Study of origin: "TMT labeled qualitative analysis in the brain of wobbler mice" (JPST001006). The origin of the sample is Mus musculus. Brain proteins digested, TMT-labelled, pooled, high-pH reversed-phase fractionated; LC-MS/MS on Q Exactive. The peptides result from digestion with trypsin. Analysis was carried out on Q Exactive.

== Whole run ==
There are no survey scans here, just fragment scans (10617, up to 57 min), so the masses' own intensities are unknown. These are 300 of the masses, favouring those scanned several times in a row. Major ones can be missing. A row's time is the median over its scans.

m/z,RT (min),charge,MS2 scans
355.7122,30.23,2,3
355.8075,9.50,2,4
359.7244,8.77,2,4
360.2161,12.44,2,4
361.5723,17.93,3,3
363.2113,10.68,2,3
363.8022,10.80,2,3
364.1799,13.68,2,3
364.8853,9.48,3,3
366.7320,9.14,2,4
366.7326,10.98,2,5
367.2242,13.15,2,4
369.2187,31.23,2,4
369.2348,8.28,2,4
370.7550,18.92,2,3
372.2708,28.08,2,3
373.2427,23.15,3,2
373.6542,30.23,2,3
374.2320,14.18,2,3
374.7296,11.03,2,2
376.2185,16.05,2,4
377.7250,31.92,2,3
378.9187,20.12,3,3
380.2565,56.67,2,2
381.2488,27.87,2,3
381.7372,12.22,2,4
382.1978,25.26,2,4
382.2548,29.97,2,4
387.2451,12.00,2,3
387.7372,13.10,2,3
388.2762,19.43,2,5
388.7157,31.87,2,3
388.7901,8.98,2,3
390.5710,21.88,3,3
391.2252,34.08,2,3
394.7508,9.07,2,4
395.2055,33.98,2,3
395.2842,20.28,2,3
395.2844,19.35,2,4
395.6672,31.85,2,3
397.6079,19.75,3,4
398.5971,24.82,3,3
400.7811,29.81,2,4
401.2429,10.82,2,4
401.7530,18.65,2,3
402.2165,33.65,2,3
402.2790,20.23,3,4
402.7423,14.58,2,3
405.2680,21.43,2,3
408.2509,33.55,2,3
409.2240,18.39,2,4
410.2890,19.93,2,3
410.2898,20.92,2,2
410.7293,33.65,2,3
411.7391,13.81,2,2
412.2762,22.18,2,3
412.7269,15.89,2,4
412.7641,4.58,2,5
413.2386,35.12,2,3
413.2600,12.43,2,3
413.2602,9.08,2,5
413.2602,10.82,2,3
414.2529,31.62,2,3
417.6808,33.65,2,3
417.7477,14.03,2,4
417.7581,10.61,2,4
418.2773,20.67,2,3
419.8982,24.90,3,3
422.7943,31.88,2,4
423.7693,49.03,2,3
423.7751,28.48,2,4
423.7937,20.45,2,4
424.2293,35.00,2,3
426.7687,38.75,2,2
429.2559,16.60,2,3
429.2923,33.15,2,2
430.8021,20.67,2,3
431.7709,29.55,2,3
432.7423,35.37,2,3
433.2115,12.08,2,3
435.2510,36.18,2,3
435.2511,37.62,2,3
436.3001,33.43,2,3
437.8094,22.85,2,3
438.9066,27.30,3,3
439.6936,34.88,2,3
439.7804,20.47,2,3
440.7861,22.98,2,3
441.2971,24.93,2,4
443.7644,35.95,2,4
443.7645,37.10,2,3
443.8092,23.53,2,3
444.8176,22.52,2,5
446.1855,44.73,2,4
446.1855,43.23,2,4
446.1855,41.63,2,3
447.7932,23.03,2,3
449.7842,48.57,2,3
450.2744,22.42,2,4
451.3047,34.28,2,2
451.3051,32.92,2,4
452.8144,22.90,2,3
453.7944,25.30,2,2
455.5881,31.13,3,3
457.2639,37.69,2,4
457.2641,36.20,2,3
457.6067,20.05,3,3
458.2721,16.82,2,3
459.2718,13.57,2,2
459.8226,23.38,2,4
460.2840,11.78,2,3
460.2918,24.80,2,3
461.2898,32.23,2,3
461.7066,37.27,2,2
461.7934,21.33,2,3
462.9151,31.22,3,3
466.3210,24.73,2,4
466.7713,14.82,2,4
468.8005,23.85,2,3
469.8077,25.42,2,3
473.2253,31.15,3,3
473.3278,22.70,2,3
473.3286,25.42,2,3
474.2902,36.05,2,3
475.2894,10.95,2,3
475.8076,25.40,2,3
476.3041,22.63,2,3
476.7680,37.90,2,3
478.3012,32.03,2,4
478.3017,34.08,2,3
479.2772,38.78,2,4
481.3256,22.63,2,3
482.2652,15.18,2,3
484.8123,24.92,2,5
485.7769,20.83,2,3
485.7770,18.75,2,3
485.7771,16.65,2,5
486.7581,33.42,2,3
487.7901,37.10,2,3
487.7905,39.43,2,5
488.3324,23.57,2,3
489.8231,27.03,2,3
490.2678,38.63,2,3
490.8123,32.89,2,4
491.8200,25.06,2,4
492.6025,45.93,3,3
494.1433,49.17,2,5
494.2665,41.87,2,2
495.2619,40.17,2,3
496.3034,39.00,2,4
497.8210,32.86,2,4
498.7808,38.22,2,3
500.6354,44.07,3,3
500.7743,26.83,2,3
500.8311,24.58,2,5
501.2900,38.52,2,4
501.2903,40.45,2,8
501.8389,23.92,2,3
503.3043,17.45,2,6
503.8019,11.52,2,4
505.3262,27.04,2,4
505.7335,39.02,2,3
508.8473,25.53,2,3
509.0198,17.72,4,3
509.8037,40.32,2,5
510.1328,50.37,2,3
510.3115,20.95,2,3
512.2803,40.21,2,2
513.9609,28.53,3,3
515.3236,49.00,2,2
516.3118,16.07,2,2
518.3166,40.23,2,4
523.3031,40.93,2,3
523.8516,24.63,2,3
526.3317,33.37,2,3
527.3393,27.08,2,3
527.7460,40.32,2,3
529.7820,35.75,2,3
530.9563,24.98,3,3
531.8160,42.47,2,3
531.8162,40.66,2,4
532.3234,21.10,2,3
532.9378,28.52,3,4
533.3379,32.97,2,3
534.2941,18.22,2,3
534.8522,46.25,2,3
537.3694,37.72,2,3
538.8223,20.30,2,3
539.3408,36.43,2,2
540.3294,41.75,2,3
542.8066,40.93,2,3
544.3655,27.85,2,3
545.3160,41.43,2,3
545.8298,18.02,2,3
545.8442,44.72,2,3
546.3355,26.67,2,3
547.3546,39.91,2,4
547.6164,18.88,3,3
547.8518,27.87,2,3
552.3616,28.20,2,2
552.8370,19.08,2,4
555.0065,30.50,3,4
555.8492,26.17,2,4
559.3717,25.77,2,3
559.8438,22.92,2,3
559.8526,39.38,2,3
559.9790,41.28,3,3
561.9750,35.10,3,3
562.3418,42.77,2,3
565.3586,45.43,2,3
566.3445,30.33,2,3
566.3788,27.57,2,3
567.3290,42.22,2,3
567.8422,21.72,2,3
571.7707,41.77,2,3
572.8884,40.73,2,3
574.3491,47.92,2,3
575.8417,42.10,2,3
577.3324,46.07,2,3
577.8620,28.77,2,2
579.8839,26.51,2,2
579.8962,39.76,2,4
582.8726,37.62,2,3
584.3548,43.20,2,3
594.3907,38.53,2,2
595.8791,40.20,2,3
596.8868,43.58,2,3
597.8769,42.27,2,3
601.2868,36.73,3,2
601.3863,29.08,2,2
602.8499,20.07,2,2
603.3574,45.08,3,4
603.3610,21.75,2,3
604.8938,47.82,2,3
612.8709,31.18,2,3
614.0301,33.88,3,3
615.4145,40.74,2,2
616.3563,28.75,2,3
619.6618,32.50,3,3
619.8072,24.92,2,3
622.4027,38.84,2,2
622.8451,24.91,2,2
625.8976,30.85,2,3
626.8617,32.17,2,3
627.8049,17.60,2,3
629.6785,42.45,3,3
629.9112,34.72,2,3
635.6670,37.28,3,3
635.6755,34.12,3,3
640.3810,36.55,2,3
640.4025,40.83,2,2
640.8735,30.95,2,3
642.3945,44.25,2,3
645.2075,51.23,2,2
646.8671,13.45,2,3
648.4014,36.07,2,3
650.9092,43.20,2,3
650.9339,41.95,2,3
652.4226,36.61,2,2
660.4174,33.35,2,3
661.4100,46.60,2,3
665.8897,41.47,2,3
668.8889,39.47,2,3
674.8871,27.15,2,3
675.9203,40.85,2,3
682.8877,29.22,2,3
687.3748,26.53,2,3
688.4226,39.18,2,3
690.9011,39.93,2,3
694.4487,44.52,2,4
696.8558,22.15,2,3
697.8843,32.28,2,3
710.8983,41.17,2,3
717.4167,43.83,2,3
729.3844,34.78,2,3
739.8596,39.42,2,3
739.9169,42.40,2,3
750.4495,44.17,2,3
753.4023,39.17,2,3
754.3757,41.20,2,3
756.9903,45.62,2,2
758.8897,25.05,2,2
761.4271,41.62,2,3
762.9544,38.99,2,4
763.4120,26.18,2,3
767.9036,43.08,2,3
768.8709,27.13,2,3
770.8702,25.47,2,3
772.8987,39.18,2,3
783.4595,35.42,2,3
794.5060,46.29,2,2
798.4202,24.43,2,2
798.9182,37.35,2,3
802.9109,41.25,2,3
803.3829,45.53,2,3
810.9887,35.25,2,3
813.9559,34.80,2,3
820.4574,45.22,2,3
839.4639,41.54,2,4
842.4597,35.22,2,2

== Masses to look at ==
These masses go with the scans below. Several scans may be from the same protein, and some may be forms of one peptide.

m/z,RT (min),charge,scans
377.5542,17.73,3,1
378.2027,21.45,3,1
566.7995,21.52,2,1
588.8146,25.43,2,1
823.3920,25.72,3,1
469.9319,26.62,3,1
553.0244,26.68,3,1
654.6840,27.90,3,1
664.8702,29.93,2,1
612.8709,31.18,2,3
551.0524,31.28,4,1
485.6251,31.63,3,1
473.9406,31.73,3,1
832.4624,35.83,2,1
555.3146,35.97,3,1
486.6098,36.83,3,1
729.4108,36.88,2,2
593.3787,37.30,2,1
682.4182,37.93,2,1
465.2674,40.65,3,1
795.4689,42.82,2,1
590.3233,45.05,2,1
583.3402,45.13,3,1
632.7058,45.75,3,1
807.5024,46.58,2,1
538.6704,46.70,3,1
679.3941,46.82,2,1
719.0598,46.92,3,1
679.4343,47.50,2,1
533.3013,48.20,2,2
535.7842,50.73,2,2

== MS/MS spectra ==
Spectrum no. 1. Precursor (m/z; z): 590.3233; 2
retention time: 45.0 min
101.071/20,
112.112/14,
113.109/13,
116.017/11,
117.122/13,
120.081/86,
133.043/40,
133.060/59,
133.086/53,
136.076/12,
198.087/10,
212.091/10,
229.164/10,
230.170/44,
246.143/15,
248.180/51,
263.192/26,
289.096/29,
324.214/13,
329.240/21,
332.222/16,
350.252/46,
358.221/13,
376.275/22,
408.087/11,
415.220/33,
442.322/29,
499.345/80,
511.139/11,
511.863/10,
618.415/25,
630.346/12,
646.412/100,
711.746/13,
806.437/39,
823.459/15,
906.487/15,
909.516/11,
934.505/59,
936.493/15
Candidate sequences:
* [+229.1629]-VLGFC[+57.0215]QLN, very strong
Source protein: Sodium/potassium-transporting ATPase subunit alpha-2 (Atp1a2, Q6PIE5)
Annotation:
b4	646.412
imm. F	120.081
b3	499.345
b6	934.505
y1	133.060
tag ion	230.170
imm. C(cam)	133.043
b5	806.437
b2	442.322
int. C[+57.0215]Q	289.096
a4	618.415
b1	329.240
imm. Q	101.071
y2	246.143

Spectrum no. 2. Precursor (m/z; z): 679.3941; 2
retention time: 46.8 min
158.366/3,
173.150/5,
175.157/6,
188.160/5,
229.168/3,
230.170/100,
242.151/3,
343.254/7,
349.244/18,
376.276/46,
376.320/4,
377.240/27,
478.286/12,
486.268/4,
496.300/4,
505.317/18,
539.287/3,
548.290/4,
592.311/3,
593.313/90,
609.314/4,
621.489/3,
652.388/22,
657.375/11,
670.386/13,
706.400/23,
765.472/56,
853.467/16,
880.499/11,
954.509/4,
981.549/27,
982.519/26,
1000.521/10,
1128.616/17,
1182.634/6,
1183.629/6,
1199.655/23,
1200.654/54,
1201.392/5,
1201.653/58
Candidate sequences:
* [+229.1629]-FTDLFEK[+229.1629], very strong
Source protein: Programmed cell death 6-interacting protein (Pdcd6ip, Q9WU78)
Annotation:
tag ion	230.170
b3	593.313
y4	765.472
y1	376.276
y6	981.549
b1	377.240
b6	982.519
b4	706.400
y3	652.388
a1	349.244
y2	505.317
b5	853.467
prec-H2O++	670.386
b2	478.286
y5	880.499
a6	954.509

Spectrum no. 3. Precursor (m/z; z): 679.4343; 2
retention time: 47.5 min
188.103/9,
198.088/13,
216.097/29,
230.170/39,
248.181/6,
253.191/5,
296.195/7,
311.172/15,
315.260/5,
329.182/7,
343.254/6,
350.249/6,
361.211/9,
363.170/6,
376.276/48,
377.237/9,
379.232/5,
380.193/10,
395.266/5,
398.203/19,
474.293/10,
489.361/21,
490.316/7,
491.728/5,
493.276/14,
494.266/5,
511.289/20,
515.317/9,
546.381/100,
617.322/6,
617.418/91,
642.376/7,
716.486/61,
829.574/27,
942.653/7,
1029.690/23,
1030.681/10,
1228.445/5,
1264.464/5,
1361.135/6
Candidate sequences:
* NTISLLVAGLK[+229.1629], very strong
Source protein: Cytoplasmic dynein 1 heavy chain 1 (Dync1h1, Q9JHU4)
Annotation:
y3	546.381
y4	617.418
y5	716.486
y1	376.276
tag ion	230.170
b2	216.097
y6	829.574
y8	1029.690
y2	489.361
b5-H2O	511.289
b4-H2O	398.203
b3-H2O	311.172
b2-H2O	198.088
a2	188.103
y7	942.653
b3	329.182
b6	642.376

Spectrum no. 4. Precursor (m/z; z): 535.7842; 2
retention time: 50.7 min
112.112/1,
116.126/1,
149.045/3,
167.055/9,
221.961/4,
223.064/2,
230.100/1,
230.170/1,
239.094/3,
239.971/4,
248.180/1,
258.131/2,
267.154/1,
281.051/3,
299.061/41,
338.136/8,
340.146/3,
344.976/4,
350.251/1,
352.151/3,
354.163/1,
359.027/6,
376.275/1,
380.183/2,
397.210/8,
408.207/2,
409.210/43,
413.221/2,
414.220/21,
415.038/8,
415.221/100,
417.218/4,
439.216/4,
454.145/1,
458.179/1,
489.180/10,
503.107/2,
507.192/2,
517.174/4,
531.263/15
Candidate sequences: unknown

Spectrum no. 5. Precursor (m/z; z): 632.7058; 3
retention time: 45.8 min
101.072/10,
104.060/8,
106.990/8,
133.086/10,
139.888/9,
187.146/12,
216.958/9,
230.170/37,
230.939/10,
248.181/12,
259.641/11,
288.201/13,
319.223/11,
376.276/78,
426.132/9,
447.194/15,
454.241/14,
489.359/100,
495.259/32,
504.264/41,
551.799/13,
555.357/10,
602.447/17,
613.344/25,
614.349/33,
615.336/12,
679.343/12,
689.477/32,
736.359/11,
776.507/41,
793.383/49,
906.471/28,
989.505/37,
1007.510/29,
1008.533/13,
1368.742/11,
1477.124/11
Candidate sequences:
* [+229.1629]-TSSSSGGLTISSLLK[+229.1629], very strong
Source protein: Vacuolar protein sorting-associated protein 53 homolog (Vps53, Q8CCB4)
Annotation:
y2	489.359
y1	376.276
b7	793.383
y5	776.507
b9-H2O	989.505
tag ion	230.170
y4	689.477
b9	1007.510
b8	906.471
y3	602.447
b5	679.343
b6	736.359

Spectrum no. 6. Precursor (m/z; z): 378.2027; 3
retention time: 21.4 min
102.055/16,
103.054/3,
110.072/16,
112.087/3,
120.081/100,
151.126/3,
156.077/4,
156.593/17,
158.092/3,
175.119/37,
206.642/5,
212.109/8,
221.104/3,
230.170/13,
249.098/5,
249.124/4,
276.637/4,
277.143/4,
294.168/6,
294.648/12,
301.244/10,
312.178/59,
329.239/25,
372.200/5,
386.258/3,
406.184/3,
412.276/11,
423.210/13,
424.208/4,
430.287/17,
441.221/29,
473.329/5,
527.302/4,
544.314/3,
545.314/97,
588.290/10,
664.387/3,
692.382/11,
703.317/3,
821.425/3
Candidate sequences:
* [+229.1629]-VTDFEHR, very strong
Source protein: ATP-dependent 6-phosphofructokinase, platelet type (Pfkp, Q9WUA3)
Annotation:
imm. F	120.081
b3	545.314
y2	312.178
y1	175.119
y3	441.221
b1	329.239
y2++	156.593
b2	430.287
imm. E	102.055
imm. H	110.072
tag ion	230.170
y3-H2O	423.210
y4++	294.648
b2-H2O	412.276
b4	692.382
a1	301.244
y4	588.290
y3-H2O++	212.109
y2-H2O	294.168
prec-H2O+++	372.200
b3-H2O	527.302
a4	664.387
y5	703.317
y1-NH3	158.092
b5	821.425
imm. R-NH3	112.087

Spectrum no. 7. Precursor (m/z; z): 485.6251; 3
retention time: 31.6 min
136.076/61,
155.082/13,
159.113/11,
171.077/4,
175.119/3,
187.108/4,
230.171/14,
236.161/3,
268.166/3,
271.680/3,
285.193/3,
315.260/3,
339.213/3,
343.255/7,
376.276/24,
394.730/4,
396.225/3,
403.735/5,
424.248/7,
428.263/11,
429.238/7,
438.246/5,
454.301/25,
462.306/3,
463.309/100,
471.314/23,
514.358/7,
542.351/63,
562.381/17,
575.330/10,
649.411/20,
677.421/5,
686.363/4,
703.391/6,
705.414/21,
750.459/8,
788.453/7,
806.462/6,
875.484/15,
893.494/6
Candidate sequences:
* [+229.1629]-LQAYTSVSK[+229.1629], very strong
Source protein: Nck-associated protein 1 (Nckap1, P28660) (or a close relative)
Annotation:
y2	463.309
b3	542.351
imm. Y	136.076
y1	376.276
b2	471.314
b4	705.414
y4	649.411
y3	562.381
b6-H2O	875.484
tag ion	230.171
int. SV-CO	159.113
y5	750.459
b1	343.255
a3	514.358
b5-H2O	788.453
b5	806.462
b6	893.494
a4	677.421
int. SV	187.108
a1	315.260

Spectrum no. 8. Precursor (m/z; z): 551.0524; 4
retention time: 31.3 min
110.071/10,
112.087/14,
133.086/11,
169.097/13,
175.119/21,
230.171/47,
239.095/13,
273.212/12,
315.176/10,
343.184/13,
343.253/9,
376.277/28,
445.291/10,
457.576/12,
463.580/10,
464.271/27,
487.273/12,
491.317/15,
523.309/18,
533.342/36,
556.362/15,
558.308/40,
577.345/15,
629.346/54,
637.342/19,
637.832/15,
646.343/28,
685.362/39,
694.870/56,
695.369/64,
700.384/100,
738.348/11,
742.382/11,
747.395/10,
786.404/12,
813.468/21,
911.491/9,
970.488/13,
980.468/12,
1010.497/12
Candidate sequences:
* [+229.1629]-EQAAALPPALSHTPEVQGR, very strong
Source protein: Spectrin beta chain (Sptbn2, Q68FG2)
Annotation:
b5	700.384
y13++ 13C	695.369
y13++	694.870
b4	629.346
tag ion	230.171
b3	558.308
y6	685.362
y12++	646.343
y1	175.119
b6	813.468
y12-H2O++	637.342
y12-NH3++	637.832
imm. R-NH3	112.087
int. PA	169.097
y6++	343.184
y7	786.404
y9	1010.497
b2	487.273
y13+++	463.580
imm. H	110.071

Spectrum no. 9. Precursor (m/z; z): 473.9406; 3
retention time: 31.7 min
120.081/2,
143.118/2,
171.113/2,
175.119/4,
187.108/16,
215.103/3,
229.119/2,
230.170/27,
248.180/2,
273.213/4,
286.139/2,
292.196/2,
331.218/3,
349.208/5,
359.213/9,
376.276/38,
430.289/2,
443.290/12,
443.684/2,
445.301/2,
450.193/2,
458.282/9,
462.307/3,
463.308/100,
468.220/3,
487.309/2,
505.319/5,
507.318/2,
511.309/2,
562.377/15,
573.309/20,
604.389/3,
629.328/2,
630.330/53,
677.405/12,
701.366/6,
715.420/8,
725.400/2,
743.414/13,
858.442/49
Candidate sequences:
* [+229.1629]-EVDGLDVSK[+229.1629], very strong
Source protein: Cytoplasmic dynein 1 heavy chain 1 (Dync1h1, Q9JHU4)
Annotation:
y2	463.308
b4	630.330
b6	858.442
y1	376.276
tag ion	230.170
b3	573.309
int. VS	187.108
y3	562.377
b5	743.414
y4	677.405
b1	359.213
b2	458.282
a5	715.420
int. VD	215.103
a1	331.218
y2-H2O	445.301
a2	430.289
int. LD	229.119
int. DGL	286.139
int. GL	171.113
int. GL-CO	143.118
b5-H2O	725.400

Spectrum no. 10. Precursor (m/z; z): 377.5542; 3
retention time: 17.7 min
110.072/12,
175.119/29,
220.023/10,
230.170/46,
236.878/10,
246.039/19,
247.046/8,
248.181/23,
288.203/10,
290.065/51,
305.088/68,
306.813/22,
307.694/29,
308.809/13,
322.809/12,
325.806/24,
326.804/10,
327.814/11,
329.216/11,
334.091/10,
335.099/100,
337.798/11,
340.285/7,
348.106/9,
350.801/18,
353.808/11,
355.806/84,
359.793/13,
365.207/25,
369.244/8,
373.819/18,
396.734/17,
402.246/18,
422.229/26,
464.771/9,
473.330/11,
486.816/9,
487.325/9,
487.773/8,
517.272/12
Candidate sequences:
* [+229.1629]-RLDDNIR, very strong
Source protein: Vacuolar protein sorting-associated protein 53 homolog (Vps53, Q8CCB4)
Annotation:
tag ion	230.170
b3++	307.694
y1	175.119
b5++	422.229
b4++	365.207
y3	402.246
y4	517.272
y2	288.203

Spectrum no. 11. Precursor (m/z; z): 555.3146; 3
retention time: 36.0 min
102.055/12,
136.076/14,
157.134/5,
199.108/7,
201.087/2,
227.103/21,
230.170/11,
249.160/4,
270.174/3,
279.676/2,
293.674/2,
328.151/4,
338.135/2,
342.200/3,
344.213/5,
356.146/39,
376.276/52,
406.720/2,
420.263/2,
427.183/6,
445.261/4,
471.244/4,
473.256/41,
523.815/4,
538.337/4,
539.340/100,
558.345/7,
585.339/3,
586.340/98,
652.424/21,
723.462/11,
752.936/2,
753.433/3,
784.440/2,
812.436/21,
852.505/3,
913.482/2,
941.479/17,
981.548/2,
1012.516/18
Candidate sequences:
* [+229.1629]-NEIPEEALYK[+229.1629], very strong
Source protein: Plasma membrane calcium-transporting ATPase 1 (Atp2b1, G5E829)
Annotation:
y2	539.340
b3	586.340
y1	376.276
b2	473.256
int. PEE	356.146
int. PE	227.103
y3	652.424
b5	812.436
b7	1012.516
b6	941.479
imm. Y	136.076
imm. E	102.055
tag ion	230.170
y4	723.462
int. PE-CO	199.108
a3	558.345
int. PEEA	427.183
b1	344.213
a2	445.261
y5	852.505
y2++	270.174
int. PEE-H2O	338.135
a6	913.482
a5	784.440
y6	981.548
int. EA	201.087

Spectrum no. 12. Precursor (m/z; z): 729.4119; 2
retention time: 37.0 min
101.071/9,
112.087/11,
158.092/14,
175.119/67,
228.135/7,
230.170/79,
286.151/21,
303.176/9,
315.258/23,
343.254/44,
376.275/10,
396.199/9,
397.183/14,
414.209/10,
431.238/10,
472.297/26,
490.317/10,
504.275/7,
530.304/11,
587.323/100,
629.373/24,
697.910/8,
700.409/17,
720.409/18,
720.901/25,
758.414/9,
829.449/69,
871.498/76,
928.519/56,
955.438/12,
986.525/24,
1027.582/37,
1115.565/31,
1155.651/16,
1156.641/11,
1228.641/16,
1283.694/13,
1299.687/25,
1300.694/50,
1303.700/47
Candidate sequences:
* [+229.1629]-LEDLEVVQQR, very strong
Source protein: Spectrin beta chain (Sptbn2, Q68FG2)
Annotation:
b3	587.323
tag ion	230.170
y7	871.498
b5	829.449
y1	175.119
b6	928.519
b1	343.254
b7	1027.582
y9	1115.565
b2	472.297
prec-NH3++	720.901
y5	629.373
y8	986.525
a1	315.258
y2-NH3	286.151
prec-H2O++	720.409
b4	700.409
b8	1155.651
y1-NH3	158.092
b9	1283.694
y4	530.304
imm. R-NH3	112.087
y3-NH3	414.209
y3	431.238
y2	303.176
imm. Q	101.071
y6	758.414
int. VQ	228.135

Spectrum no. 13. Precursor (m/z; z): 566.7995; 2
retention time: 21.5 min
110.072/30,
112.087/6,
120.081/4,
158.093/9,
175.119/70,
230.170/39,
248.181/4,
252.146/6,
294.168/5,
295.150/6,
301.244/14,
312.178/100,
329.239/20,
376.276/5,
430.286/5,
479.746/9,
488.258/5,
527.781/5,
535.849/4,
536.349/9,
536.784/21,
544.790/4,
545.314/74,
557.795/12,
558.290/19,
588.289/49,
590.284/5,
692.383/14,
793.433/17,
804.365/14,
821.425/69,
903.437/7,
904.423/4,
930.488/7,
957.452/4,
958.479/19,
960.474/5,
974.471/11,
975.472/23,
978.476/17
Same neutral mass as scan 6, at another charge and at about the same time. The peaks in common include scan 6's b1, b2, b3, b4, b5, y1, y2 and y4.
Candidate sequences:
* [+229.1629]-VTDFEHR, very strong
Source protein: ATP-dependent 6-phosphofructokinase, platelet type (Pfkp, Q9WUA3)
Annotation:
y2	312.178
b3	545.314
y1	175.119
b5	821.425
y4	588.289
tag ion	230.170
imm. H	110.072
b1	329.239
prec-NH3++	558.290
b6	958.479
a5	793.433
a1	301.244
y6	804.365
b4	692.383
prec-H2O++	557.795
b6++	479.746
y1-NH3	158.093
a6	930.488
y2-NH3	295.150
imm. R-NH3	112.087
b2	430.286
y2-H2O	294.168
imm. F	120.081

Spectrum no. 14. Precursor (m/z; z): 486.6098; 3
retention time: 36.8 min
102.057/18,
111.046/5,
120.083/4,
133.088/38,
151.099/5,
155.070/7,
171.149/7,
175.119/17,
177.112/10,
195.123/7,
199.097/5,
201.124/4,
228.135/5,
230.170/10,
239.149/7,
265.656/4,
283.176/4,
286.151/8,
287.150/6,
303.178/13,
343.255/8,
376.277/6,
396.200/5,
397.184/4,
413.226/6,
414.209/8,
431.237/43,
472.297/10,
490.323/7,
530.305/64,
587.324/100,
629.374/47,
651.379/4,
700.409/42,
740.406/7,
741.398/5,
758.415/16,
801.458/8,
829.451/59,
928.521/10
Same neutral mass as scan 12, at another charge and at about the same time. Shared peaks include that scan's b5, b6, y1, y2, y3, y4, y5 and y6.
Candidate sequences:
* [+229.1629]-LEDLEVVQQR, very strong
Source protein: Spectrin beta chain (Sptbn2, Q68FG2)
Annotation:
b3	587.324
y4	530.305
b5	829.451
y5	629.374
y3	431.237
b4	700.409
y1	175.119
y6	758.415
y2	303.178
b2	472.297
b6	928.521
tag ion	230.170
y3-NH3	414.209
b1	343.255
a5	801.458
y2-NH3	286.151
y6-H2O	740.406
y3-H2O	413.226
int. VQ	228.135
y4++	265.656

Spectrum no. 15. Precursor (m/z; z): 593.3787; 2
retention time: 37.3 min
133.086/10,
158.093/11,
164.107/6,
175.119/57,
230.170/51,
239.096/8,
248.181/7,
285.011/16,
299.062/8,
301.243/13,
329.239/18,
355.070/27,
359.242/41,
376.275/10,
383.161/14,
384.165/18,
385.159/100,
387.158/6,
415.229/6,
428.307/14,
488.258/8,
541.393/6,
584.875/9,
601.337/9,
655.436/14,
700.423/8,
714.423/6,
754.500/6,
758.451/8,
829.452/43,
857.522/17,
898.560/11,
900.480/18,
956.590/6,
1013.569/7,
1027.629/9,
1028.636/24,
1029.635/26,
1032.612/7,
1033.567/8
Candidate sequences:
* [+229.1629]-VVINVSGLR, very strong
Source protein: Potassium voltage-gated channel subfamily A member 4 (Kcna4, Q61423)
Annotation:
y1	175.119
tag ion	230.170
b1	329.239
y8	857.522
b2	428.307
b4	655.436
a1	301.243
b7	898.560
y1-NH3	158.093
y7	758.451
y4-NH3	415.229
b3	541.393
b5	754.500

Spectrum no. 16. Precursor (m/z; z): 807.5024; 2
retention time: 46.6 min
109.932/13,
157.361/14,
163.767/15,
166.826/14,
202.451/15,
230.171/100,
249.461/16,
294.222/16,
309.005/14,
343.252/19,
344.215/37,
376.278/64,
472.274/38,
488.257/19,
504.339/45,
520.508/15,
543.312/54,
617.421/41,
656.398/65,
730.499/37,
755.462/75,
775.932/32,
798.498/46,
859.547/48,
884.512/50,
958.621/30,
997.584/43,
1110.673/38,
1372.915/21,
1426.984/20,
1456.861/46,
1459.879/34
Candidate sequences:
* [+229.1629]-NQALVELLQK[+229.1629], very strong
Source protein: Rho guanine nucleotide exchange factor 2 (Arhgef2, Q60875)
Annotation:
tag ion	230.171
b5	755.462
b4	656.398
y1	376.278
b3	543.312
b6	884.512
y5	859.547
prec-H2O++	798.498
y2	504.339
b7	997.584
y3	617.421
b8	1110.673
b2	472.274
b1	344.215
y4	730.499
y6	958.621

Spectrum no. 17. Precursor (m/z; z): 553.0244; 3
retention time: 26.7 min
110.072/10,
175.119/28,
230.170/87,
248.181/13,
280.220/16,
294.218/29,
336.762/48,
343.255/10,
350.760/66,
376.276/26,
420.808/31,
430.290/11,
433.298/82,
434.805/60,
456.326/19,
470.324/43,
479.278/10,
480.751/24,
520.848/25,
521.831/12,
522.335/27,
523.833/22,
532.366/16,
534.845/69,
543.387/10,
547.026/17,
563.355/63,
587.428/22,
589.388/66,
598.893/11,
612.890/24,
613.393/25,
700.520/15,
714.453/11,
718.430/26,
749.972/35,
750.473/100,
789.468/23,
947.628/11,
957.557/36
Candidate sequences:
* [+229.1629]-K[+229.1629]LPAAEGVGK[+229.1629], very strong
Source protein: WD repeat-containing protein 7 (Wdr7, Q920I9)
Annotation:
tag ion	230.170
y2	433.298
b6++	534.845
b2++	350.760
y4	589.388
b7++	563.355
b4++	434.805
b5++	470.324
y8	957.557
b1++	294.218
y1	376.276
y5	718.430
b8++ 13C	613.393
b8++	612.890
y6	789.468
b1	587.428
prec-H2O+++	547.026
y3	532.366
b2	700.520
y8++	479.278

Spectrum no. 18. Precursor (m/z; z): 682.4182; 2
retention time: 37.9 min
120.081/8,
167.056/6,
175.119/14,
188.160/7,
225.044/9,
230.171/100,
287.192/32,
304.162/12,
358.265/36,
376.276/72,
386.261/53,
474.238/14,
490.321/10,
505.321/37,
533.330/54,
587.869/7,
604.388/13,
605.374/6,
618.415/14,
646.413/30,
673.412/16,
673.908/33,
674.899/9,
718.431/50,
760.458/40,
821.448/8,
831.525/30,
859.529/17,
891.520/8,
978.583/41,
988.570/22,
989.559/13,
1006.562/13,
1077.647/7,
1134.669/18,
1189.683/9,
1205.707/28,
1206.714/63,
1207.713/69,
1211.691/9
Candidate sequences:
* [+229.1629]-GVFINVEK[+229.1629], very strong
Source protein: Exocyst complex component 1 (Exoc1, Q8R3S6)
Annotation:
tag ion	230.171
y1	376.276
b3	533.330
b2	386.261
y4	718.431
y6	978.583
b5	760.458
y2	505.321
a2	358.265
prec-NH3++	673.908
b1	287.192
a6	831.525
b4	646.413
b7	988.570
b6	859.529
prec-H2O++	673.412
a4	618.415
y3	604.388
imm. F	120.081
y7	1077.647

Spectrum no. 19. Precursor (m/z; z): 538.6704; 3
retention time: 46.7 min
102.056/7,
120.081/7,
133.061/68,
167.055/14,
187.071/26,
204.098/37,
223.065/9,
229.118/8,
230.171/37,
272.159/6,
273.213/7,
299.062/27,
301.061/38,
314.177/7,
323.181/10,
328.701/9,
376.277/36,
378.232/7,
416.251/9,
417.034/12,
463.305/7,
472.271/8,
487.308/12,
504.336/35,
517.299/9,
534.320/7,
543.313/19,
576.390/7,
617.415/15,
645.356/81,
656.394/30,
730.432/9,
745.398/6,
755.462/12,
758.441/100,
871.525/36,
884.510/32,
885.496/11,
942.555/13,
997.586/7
Same neutral mass as scan 16, in a different charge state and at about the same time. Recurring here: scan 16's b3, b4, b5, b6, b7, y1, y2 and y3.
Candidate sequences:
* [+229.1629]-NQALVELLQK[+229.1629], very strong
Source protein: Rho guanine nucleotide exchange factor 2 (Arhgef2, Q60875)
Annotation:
tag ion	230.171
y1	376.277
y2	504.336
b6	884.510
b4	656.394
b3	543.313
y3	617.415
b5	755.462
y2-NH3	487.308
b2	472.271
imm. E	102.056
b7	997.586

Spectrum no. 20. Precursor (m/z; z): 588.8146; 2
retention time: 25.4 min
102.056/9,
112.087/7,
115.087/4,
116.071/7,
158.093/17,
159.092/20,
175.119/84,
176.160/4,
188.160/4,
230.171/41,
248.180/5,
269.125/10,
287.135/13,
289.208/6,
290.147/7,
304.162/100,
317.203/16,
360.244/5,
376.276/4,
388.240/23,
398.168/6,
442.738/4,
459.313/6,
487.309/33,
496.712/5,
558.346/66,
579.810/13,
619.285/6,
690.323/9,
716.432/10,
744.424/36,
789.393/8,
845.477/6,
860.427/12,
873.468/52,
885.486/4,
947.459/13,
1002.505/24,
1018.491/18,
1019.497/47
Candidate sequences:
* [+229.1629]-SAVAWEER, very strong
Source protein: Spectrin beta chain (Sptbn2, Q68FG2)
Annotation:
y2	304.162
y1	175.119
b4	558.346
b6	873.468
tag ion	230.171
b5	744.424
b3	487.309
b7	1002.505
b2	388.240
imm. W	159.092
y1-NH3	158.093
b1	317.203
prec-H2O++	579.810
y2-NH3	287.135
y7	860.427
a5	716.432
imm. E	102.056
y5	690.323
y6	789.393
imm. R-NH3	112.087
a3	459.313
a1	289.208
a6	845.477
y4	619.285
a2	360.244

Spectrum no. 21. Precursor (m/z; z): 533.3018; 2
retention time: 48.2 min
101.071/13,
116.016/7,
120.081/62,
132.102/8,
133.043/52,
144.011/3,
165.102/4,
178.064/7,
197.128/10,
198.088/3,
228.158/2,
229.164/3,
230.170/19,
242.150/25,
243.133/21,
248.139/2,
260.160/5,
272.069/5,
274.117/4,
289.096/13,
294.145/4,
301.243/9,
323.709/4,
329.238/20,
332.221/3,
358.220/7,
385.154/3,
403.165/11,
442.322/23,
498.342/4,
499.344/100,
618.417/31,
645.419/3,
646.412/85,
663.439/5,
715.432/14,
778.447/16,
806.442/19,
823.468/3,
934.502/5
Compared with scan 1, the neutral mass is about 114.04 Da lighter. Recurring here: scan 1's b1, b2, b3, b4, b5 and b6. Shifted by that mass: scan 1's y2 to 132.102 (y1 here).
Candidate sequences:
* [+229.1629]-VLGFC[+57.0215]QL, very strong
Source protein: Sodium/potassium-transporting ATPase subunit alpha-2 (Atp1a2, Q6PIE5) (or a close relative)
Annotation:
b3	499.344
b4	646.412
imm. F	120.081
imm. C(cam)	133.043
a4	618.417
y2-H2O	242.150
b2	442.322
y2-NH3	243.133
b1	329.238
b5	806.442
tag ion	230.170
a5	778.447
int. C[+57.0215]Q	289.096
imm. Q	101.071
y3-NH3	403.165
a1	301.243
y1	132.102
y2	260.160
b6	934.502

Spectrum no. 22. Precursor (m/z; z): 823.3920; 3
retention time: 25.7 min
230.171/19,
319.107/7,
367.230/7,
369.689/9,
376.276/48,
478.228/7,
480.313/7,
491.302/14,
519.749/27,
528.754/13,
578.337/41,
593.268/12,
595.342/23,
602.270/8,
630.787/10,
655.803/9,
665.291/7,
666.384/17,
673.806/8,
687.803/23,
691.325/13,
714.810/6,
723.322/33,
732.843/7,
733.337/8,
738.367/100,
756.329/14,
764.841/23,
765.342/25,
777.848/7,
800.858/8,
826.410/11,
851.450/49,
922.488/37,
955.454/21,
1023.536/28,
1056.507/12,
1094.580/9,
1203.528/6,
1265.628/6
Candidate sequences:
* [+229.1629]-HLDAC[+57.0215]ETM[+15.9949]GNATAIC[+57.0215]SDK[+229.1629], very strong
Source protein: Plasma membrane calcium-transporting ATPase 1 (Atp2b1, G5E829) (or a close relative)
Annotation:
y4	738.367
y5	851.450
y1	376.276
y3	578.337
y6	922.488
b11++	723.322
y7	1023.536
b7-H2O++	519.749
b12-NH3++	765.342
b3	595.342
b10++	687.803
b12-H2O++	764.841
b6	955.454
tag ion	230.171
b4	666.384
y2	491.302
b7++	528.754
b7	1056.507
b8-H2O++	593.268
b5	826.410
b9++	630.787
y4++	369.689
y8	1094.580
b13-NH3++	800.858
b8++	602.270
b6++	478.228
b1	367.230
int. M[+15.9949]GN	319.107
b2	480.313
y10	1265.628
b8	1203.528
b11-NH3++	714.810

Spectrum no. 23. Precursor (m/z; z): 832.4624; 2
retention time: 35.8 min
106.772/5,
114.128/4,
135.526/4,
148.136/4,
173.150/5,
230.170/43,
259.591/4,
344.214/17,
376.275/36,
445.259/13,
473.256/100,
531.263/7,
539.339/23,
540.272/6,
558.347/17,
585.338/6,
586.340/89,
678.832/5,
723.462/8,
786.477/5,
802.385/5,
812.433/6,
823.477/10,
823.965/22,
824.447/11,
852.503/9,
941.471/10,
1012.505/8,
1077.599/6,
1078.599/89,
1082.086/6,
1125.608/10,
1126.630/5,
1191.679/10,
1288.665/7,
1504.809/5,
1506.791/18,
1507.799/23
Same neutral mass as scan 11, at another charge and at about the same time. Shared peaks include that scan's b3, b5, b6, b7, y1, y2, y4 and y5.
Candidate sequences:
* [+229.1629]-NEIPEEALYK[+229.1629], very strong
Source protein: Plasma membrane calcium-transporting ATPase 1 (Atp2b1, G5E829)
Annotation:
b2	473.256
b3	586.340
y7	1078.599
tag ion	230.170
y1	376.275
y2	539.339
prec-NH3++	823.965
a3	558.347
b1	344.214
a2	445.259
y8	1191.679
b6	941.471
b8	1125.608
y5	852.503
y4	723.462
b7	1012.505
b9	1288.665
b5	812.433

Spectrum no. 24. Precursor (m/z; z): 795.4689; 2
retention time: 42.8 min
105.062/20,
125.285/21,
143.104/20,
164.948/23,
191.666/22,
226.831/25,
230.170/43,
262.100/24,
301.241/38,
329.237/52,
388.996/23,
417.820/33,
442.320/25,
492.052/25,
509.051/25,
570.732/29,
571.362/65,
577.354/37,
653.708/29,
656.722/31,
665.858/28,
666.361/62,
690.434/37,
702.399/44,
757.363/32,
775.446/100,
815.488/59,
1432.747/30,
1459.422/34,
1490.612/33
Candidate sequences:
* [+229.1629]-VLEMLPGSASK[+229.1629], very strong
Source protein: CRK SH3-binding GNRP (Rapgef1, Q3UHC1)
Annotation:
y6	775.446
b3	571.362
b5	815.488
b1	329.237
b4	702.399
tag ion	230.170
a1	301.241
b2	442.320

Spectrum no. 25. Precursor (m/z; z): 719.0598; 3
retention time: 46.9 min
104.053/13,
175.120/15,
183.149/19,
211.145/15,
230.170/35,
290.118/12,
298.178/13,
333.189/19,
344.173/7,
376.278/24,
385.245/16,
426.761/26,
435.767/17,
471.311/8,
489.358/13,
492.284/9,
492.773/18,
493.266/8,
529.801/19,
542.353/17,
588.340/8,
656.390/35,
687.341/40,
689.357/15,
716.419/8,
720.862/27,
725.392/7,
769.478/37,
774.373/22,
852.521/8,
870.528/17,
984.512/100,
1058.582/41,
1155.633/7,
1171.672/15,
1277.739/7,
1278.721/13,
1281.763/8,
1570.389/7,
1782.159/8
Candidate sequences:
* [+229.1629]-QLANITMGLPLSPAADSAR, very strong
Source protein: WD repeat-containing protein 7 (Wdr7, Q920I9)
Annotation:
y10	984.512
b8	1058.582
y7	687.341
b5	769.478
b4	656.390
tag ion	230.170
y8	774.373
int. LP-CO	183.149
y3	333.189
b3	542.353
b6	870.528
y1	175.120
b9	1171.672
int. LP	211.145
imm. M	104.053
int. PLS	298.178
int. TMG	290.118
b6-H2O	852.521
b2	471.311
y7++	344.173

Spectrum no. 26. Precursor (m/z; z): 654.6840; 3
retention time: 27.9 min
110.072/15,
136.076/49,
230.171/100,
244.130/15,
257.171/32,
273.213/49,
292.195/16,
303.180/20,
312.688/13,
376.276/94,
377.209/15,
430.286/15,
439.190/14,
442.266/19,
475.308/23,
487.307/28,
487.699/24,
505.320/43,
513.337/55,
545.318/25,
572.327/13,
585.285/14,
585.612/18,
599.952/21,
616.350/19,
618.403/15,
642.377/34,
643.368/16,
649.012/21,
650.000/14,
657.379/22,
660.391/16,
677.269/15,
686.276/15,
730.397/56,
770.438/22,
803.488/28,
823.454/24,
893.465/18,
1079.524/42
Candidate sequences:
* [+229.1629]-VTDANYGELQEHK[+229.1629], very strong
Source protein: V-set and transmembrane domain-containing protein 2A (Vstm2a, Q8R0A6)
Annotation:
tag ion	230.171
y1	376.276
b5	730.397
y2	513.337
imm. Y	136.076
b8	1079.524
y3	642.377
y2++	257.171
b3	545.318
y4	770.438
prec-NH3+++	649.012
b4	616.350
y5++	442.266
b6	893.465
y4-NH3++	377.209
b2	430.286
imm. H	110.072
y3-H2O++	312.688

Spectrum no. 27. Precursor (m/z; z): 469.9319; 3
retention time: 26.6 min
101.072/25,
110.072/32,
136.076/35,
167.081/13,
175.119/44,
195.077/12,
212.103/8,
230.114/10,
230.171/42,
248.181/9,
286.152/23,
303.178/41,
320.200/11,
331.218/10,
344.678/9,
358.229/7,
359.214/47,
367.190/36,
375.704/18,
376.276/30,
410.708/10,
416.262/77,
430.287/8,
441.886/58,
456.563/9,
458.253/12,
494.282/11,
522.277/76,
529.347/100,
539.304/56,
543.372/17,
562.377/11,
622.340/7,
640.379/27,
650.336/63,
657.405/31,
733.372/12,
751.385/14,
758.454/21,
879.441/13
Candidate sequences:
* [+229.1629]-EYQTQLIQR, very strong
Source protein: Cytoplasmic dynein 1 heavy chain 1 (Dync1h1, Q9JHU4)
Annotation:
y4	529.347
y3	416.262
b2	522.277
b3	650.336
b1	359.214
y1	175.119
tag ion	230.171
y2	303.178
imm. Y	136.076
y5	657.405
y5-NH3	640.379
imm. Q	101.072
y2-NH3	286.152
y6	758.454
b4	751.385
b5	879.441
b4-H2O	733.372
a2	494.282
a1	331.218
int. QT	230.114
int. QT-H2O	212.103
a3	622.340

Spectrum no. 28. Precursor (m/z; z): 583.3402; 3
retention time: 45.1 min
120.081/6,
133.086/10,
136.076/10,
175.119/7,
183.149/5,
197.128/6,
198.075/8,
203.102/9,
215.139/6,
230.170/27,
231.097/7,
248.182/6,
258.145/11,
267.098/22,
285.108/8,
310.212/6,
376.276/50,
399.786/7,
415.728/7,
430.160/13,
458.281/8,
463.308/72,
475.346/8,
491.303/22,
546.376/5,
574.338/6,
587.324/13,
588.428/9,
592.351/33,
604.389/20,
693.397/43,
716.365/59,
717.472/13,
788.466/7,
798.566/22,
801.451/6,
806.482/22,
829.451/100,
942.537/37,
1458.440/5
Candidate sequences:
* [+229.1629]-EVEELILTESK[+229.1629], very strong
Source protein: Apoptosis inhibitor 5 (Api5, O35841)
Annotation:
b5	829.451
y2	463.308
b4	716.365
y1	376.276
y4	693.397
b6	942.537
y3	592.351
tag ion	230.170
y5	806.482
b3	587.324
int. TE-CO	203.102
b2	458.281
int. TE	231.097
y5-H2O	788.466
a5	801.451
int. LT-H2O	197.128
int. LT	215.139
y3-H2O	574.338

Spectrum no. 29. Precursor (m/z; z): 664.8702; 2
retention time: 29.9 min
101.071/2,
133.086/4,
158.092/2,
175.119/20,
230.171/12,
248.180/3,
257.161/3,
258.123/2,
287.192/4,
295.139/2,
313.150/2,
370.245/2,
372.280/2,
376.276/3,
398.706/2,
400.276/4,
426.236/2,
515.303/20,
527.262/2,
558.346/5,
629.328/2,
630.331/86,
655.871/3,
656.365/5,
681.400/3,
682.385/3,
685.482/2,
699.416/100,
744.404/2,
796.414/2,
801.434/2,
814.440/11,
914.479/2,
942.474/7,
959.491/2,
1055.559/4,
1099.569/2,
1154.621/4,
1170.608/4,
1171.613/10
Candidate sequences:
* [+229.1629]-GLDDPSQIVR, very strong
Source protein: Importin-4 (Ipo4, Q8VI75)
Annotation:
y6	699.416
b4	630.331
b3	515.303
y1	175.119
tag ion	230.171
y7	814.440
b7	942.474
prec-NH3++	656.365
b2	400.276
b9	1154.621
b8	1055.559
b1	287.192
y6-H2O	681.400
y2-NH3	257.161
prec-H2O++	655.871
y6-NH3	682.385
y1-NH3	158.092
int. PSQ	313.150
imm. Q	101.071
a7	914.479
int. PSQI	426.236
a2	372.280
int. PSQ-H2O	295.139
y3-NH3	370.245

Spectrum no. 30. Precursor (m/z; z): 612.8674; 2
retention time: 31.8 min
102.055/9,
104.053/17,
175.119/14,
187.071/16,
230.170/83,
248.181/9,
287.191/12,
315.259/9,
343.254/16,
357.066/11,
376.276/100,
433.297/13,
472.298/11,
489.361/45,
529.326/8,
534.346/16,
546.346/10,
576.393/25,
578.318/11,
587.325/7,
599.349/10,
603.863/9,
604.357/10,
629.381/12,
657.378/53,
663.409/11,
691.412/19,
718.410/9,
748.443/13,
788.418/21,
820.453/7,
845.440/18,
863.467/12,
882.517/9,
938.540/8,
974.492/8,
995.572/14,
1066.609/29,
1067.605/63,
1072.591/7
Candidate sequences:
* [+229.1629]-GGSFLTGK[+229.1629], moderate
Source protein: WD repeat-containing protein 7 (Wdr7, Q920I9), if the peptide is right
Annotation:
y1	376.276
tag ion	230.170
y3	534.346
y2	433.297
b1	287.191
b4	578.318
prec-NH3++	604.357
prec-H2O++	603.863
y7	938.540

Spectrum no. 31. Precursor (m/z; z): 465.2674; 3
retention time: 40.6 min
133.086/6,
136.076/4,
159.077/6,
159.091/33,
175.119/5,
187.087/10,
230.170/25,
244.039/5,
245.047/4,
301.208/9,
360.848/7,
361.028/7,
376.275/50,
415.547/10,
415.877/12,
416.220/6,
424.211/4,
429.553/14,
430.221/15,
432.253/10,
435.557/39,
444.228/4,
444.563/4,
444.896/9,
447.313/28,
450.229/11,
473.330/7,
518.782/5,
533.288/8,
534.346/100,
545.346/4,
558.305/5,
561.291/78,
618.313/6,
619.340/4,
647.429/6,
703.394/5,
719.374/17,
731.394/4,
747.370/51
Candidate sequences:
* [+229.1629]-AMEWISAK[+229.1629], very strong
Source protein: ATP-dependent 6-phosphofructokinase, platelet type (Pfkp, Q9WUA3)
Annotation:
y3	534.346
b3	561.291
b4	747.370
y1	376.275
imm. W	159.091
y2	447.313
tag ion	230.170
a4	719.374
b1	301.208
y4	647.429
int. SA	159.077

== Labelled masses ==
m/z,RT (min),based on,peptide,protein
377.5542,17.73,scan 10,[+229.1629]-RLDDNIR,Vps53
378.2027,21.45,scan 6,[+229.1629]-VTDFEHR,Pfkp
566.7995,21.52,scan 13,[+229.1629]-VTDFEHR,Pfkp
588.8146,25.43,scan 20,[+229.1629]-SAVAWEER,Sptbn2
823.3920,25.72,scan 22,[+229.1629]-HLDAC[+57.0215]ETM[+15.9949]GNATAIC[+57.0215]SDK[+229.1629],Atp2b1 (or a close relative)
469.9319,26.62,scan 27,[+229.1629]-EYQTQLIQR,Dync1h1
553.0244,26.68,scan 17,[+229.1629]-K[+229.1629]LPAAEGVGK[+229.1629],Wdr7
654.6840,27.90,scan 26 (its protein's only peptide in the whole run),[+229.1629]-VTDANYGELQEHK[+229.1629],Vstm2a (rests on one peptide)
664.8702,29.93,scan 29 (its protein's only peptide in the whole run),[+229.1629]-GLDDPSQIVR,Ipo4 (rests on one peptide)
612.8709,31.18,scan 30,[+229.1629]-GGSFLTGK[+229.1629] (uncertain),"Wdr7, if the peptide is right"
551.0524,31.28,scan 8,[+229.1629]-EQAAALPPALSHTPEVQGR,Sptbn2
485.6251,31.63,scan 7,[+229.1629]-LQAYTSVSK[+229.1629],Nckap1 (or a close relative)
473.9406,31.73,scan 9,[+229.1629]-EVDGLDVSK[+229.1629],Dync1h1
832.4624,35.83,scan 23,[+229.1629]-NEIPEEALYK[+229.1629],Atp2b1
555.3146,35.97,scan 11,[+229.1629]-NEIPEEALYK[+229.1629],Atp2b1
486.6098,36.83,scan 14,[+229.1629]-LEDLEVVQQR,Sptbn2
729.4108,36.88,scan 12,[+229.1629]-LEDLEVVQQR,Sptbn2
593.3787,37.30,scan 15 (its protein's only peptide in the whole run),[+229.1629]-VVINVSGLR,Kcna4 (rests on one peptide)
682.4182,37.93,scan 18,[+229.1629]-GVFINVEK[+229.1629],Exoc1
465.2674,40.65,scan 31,[+229.1629]-AMEWISAK[+229.1629],Pfkp
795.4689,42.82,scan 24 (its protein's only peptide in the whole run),[+229.1629]-VLEMLPGSASK[+229.1629],Rapgef1 (rests on one peptide)
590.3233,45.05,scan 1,[+229.1629]-VLGFC[+57.0215]QLN,Atp1a2
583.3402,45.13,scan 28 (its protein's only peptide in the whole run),[+229.1629]-EVEELILTESK[+229.1629],Api5 (rests on one peptide)
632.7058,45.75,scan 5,[+229.1629]-TSSSSGGLTISSLLK[+229.1629],Vps53
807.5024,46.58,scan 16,[+229.1629]-NQALVELLQK[+229.1629],Arhgef2
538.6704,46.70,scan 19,[+229.1629]-NQALVELLQK[+229.1629],Arhgef2
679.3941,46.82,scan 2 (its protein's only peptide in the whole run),[+229.1629]-FTDLFEK[+229.1629],Pdcd6ip (rests on one peptide)
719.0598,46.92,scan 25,[+229.1629]-QLANITMGLPLSPAADSAR,Wdr7
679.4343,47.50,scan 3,NTISLLVAGLK[+229.1629],Dync1h1
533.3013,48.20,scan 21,[+229.1629]-VLGFC[+57.0215]QL,Atp1a2 (or a close relative)
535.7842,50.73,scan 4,unknown,-

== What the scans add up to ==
- Scans 1 and 21: 2 peptides of Sodium/potassium-transporting ATPase subunit alpha-2 (Atp1a2, Q6PIE5). These scans cover residues 549-556 of its 1020 residues. 1 of the peptides could also come from a close relative.
- Scans 3, 9 and 27: 3 peptides of Cytoplasmic dynein 1 heavy chain 1 (Dync1h1, Q9JHU4). These scans cover residues 530-538, 601-609 and 797-807 of its 4644 residues.
- Scans 5 and 10: 2 peptides of Vacuolar protein sorting-associated protein 53 homolog (Vps53, Q8CCB4). These scans cover residues 74-80 and 520-534 of its 832 residues.
- Scans 6, 13 and 31: 2 peptides of ATP-dependent 6-phosphofructokinase, platelet type (Pfkp, Q9WUA3). These scans cover residues 692-699 and 737-743 of its 784 residues.
- Scans 8, 12, 14 and 20: 3 peptides of Spectrin beta chain (Sptbn2, Q68FG2). These scans cover residues 808-826, 884-893 and 2061-2068 of its 2388 residues.
- Scans 11, 22 and 23: 2 peptides of Plasma membrane calcium-transporting ATPase 1 (Atp2b1, G5E829). These scans cover residues 459-476 and 565-574 of its 1220 residues. 1 of the peptides could also come from a close relative.
- Scans 17 and 25: 2 peptides of WD repeat-containing protein 7 (Wdr7, Q920I9). These scans cover residues 868-877 and 1234-1252 of its 1489 residues. Scan 30 may belong here too.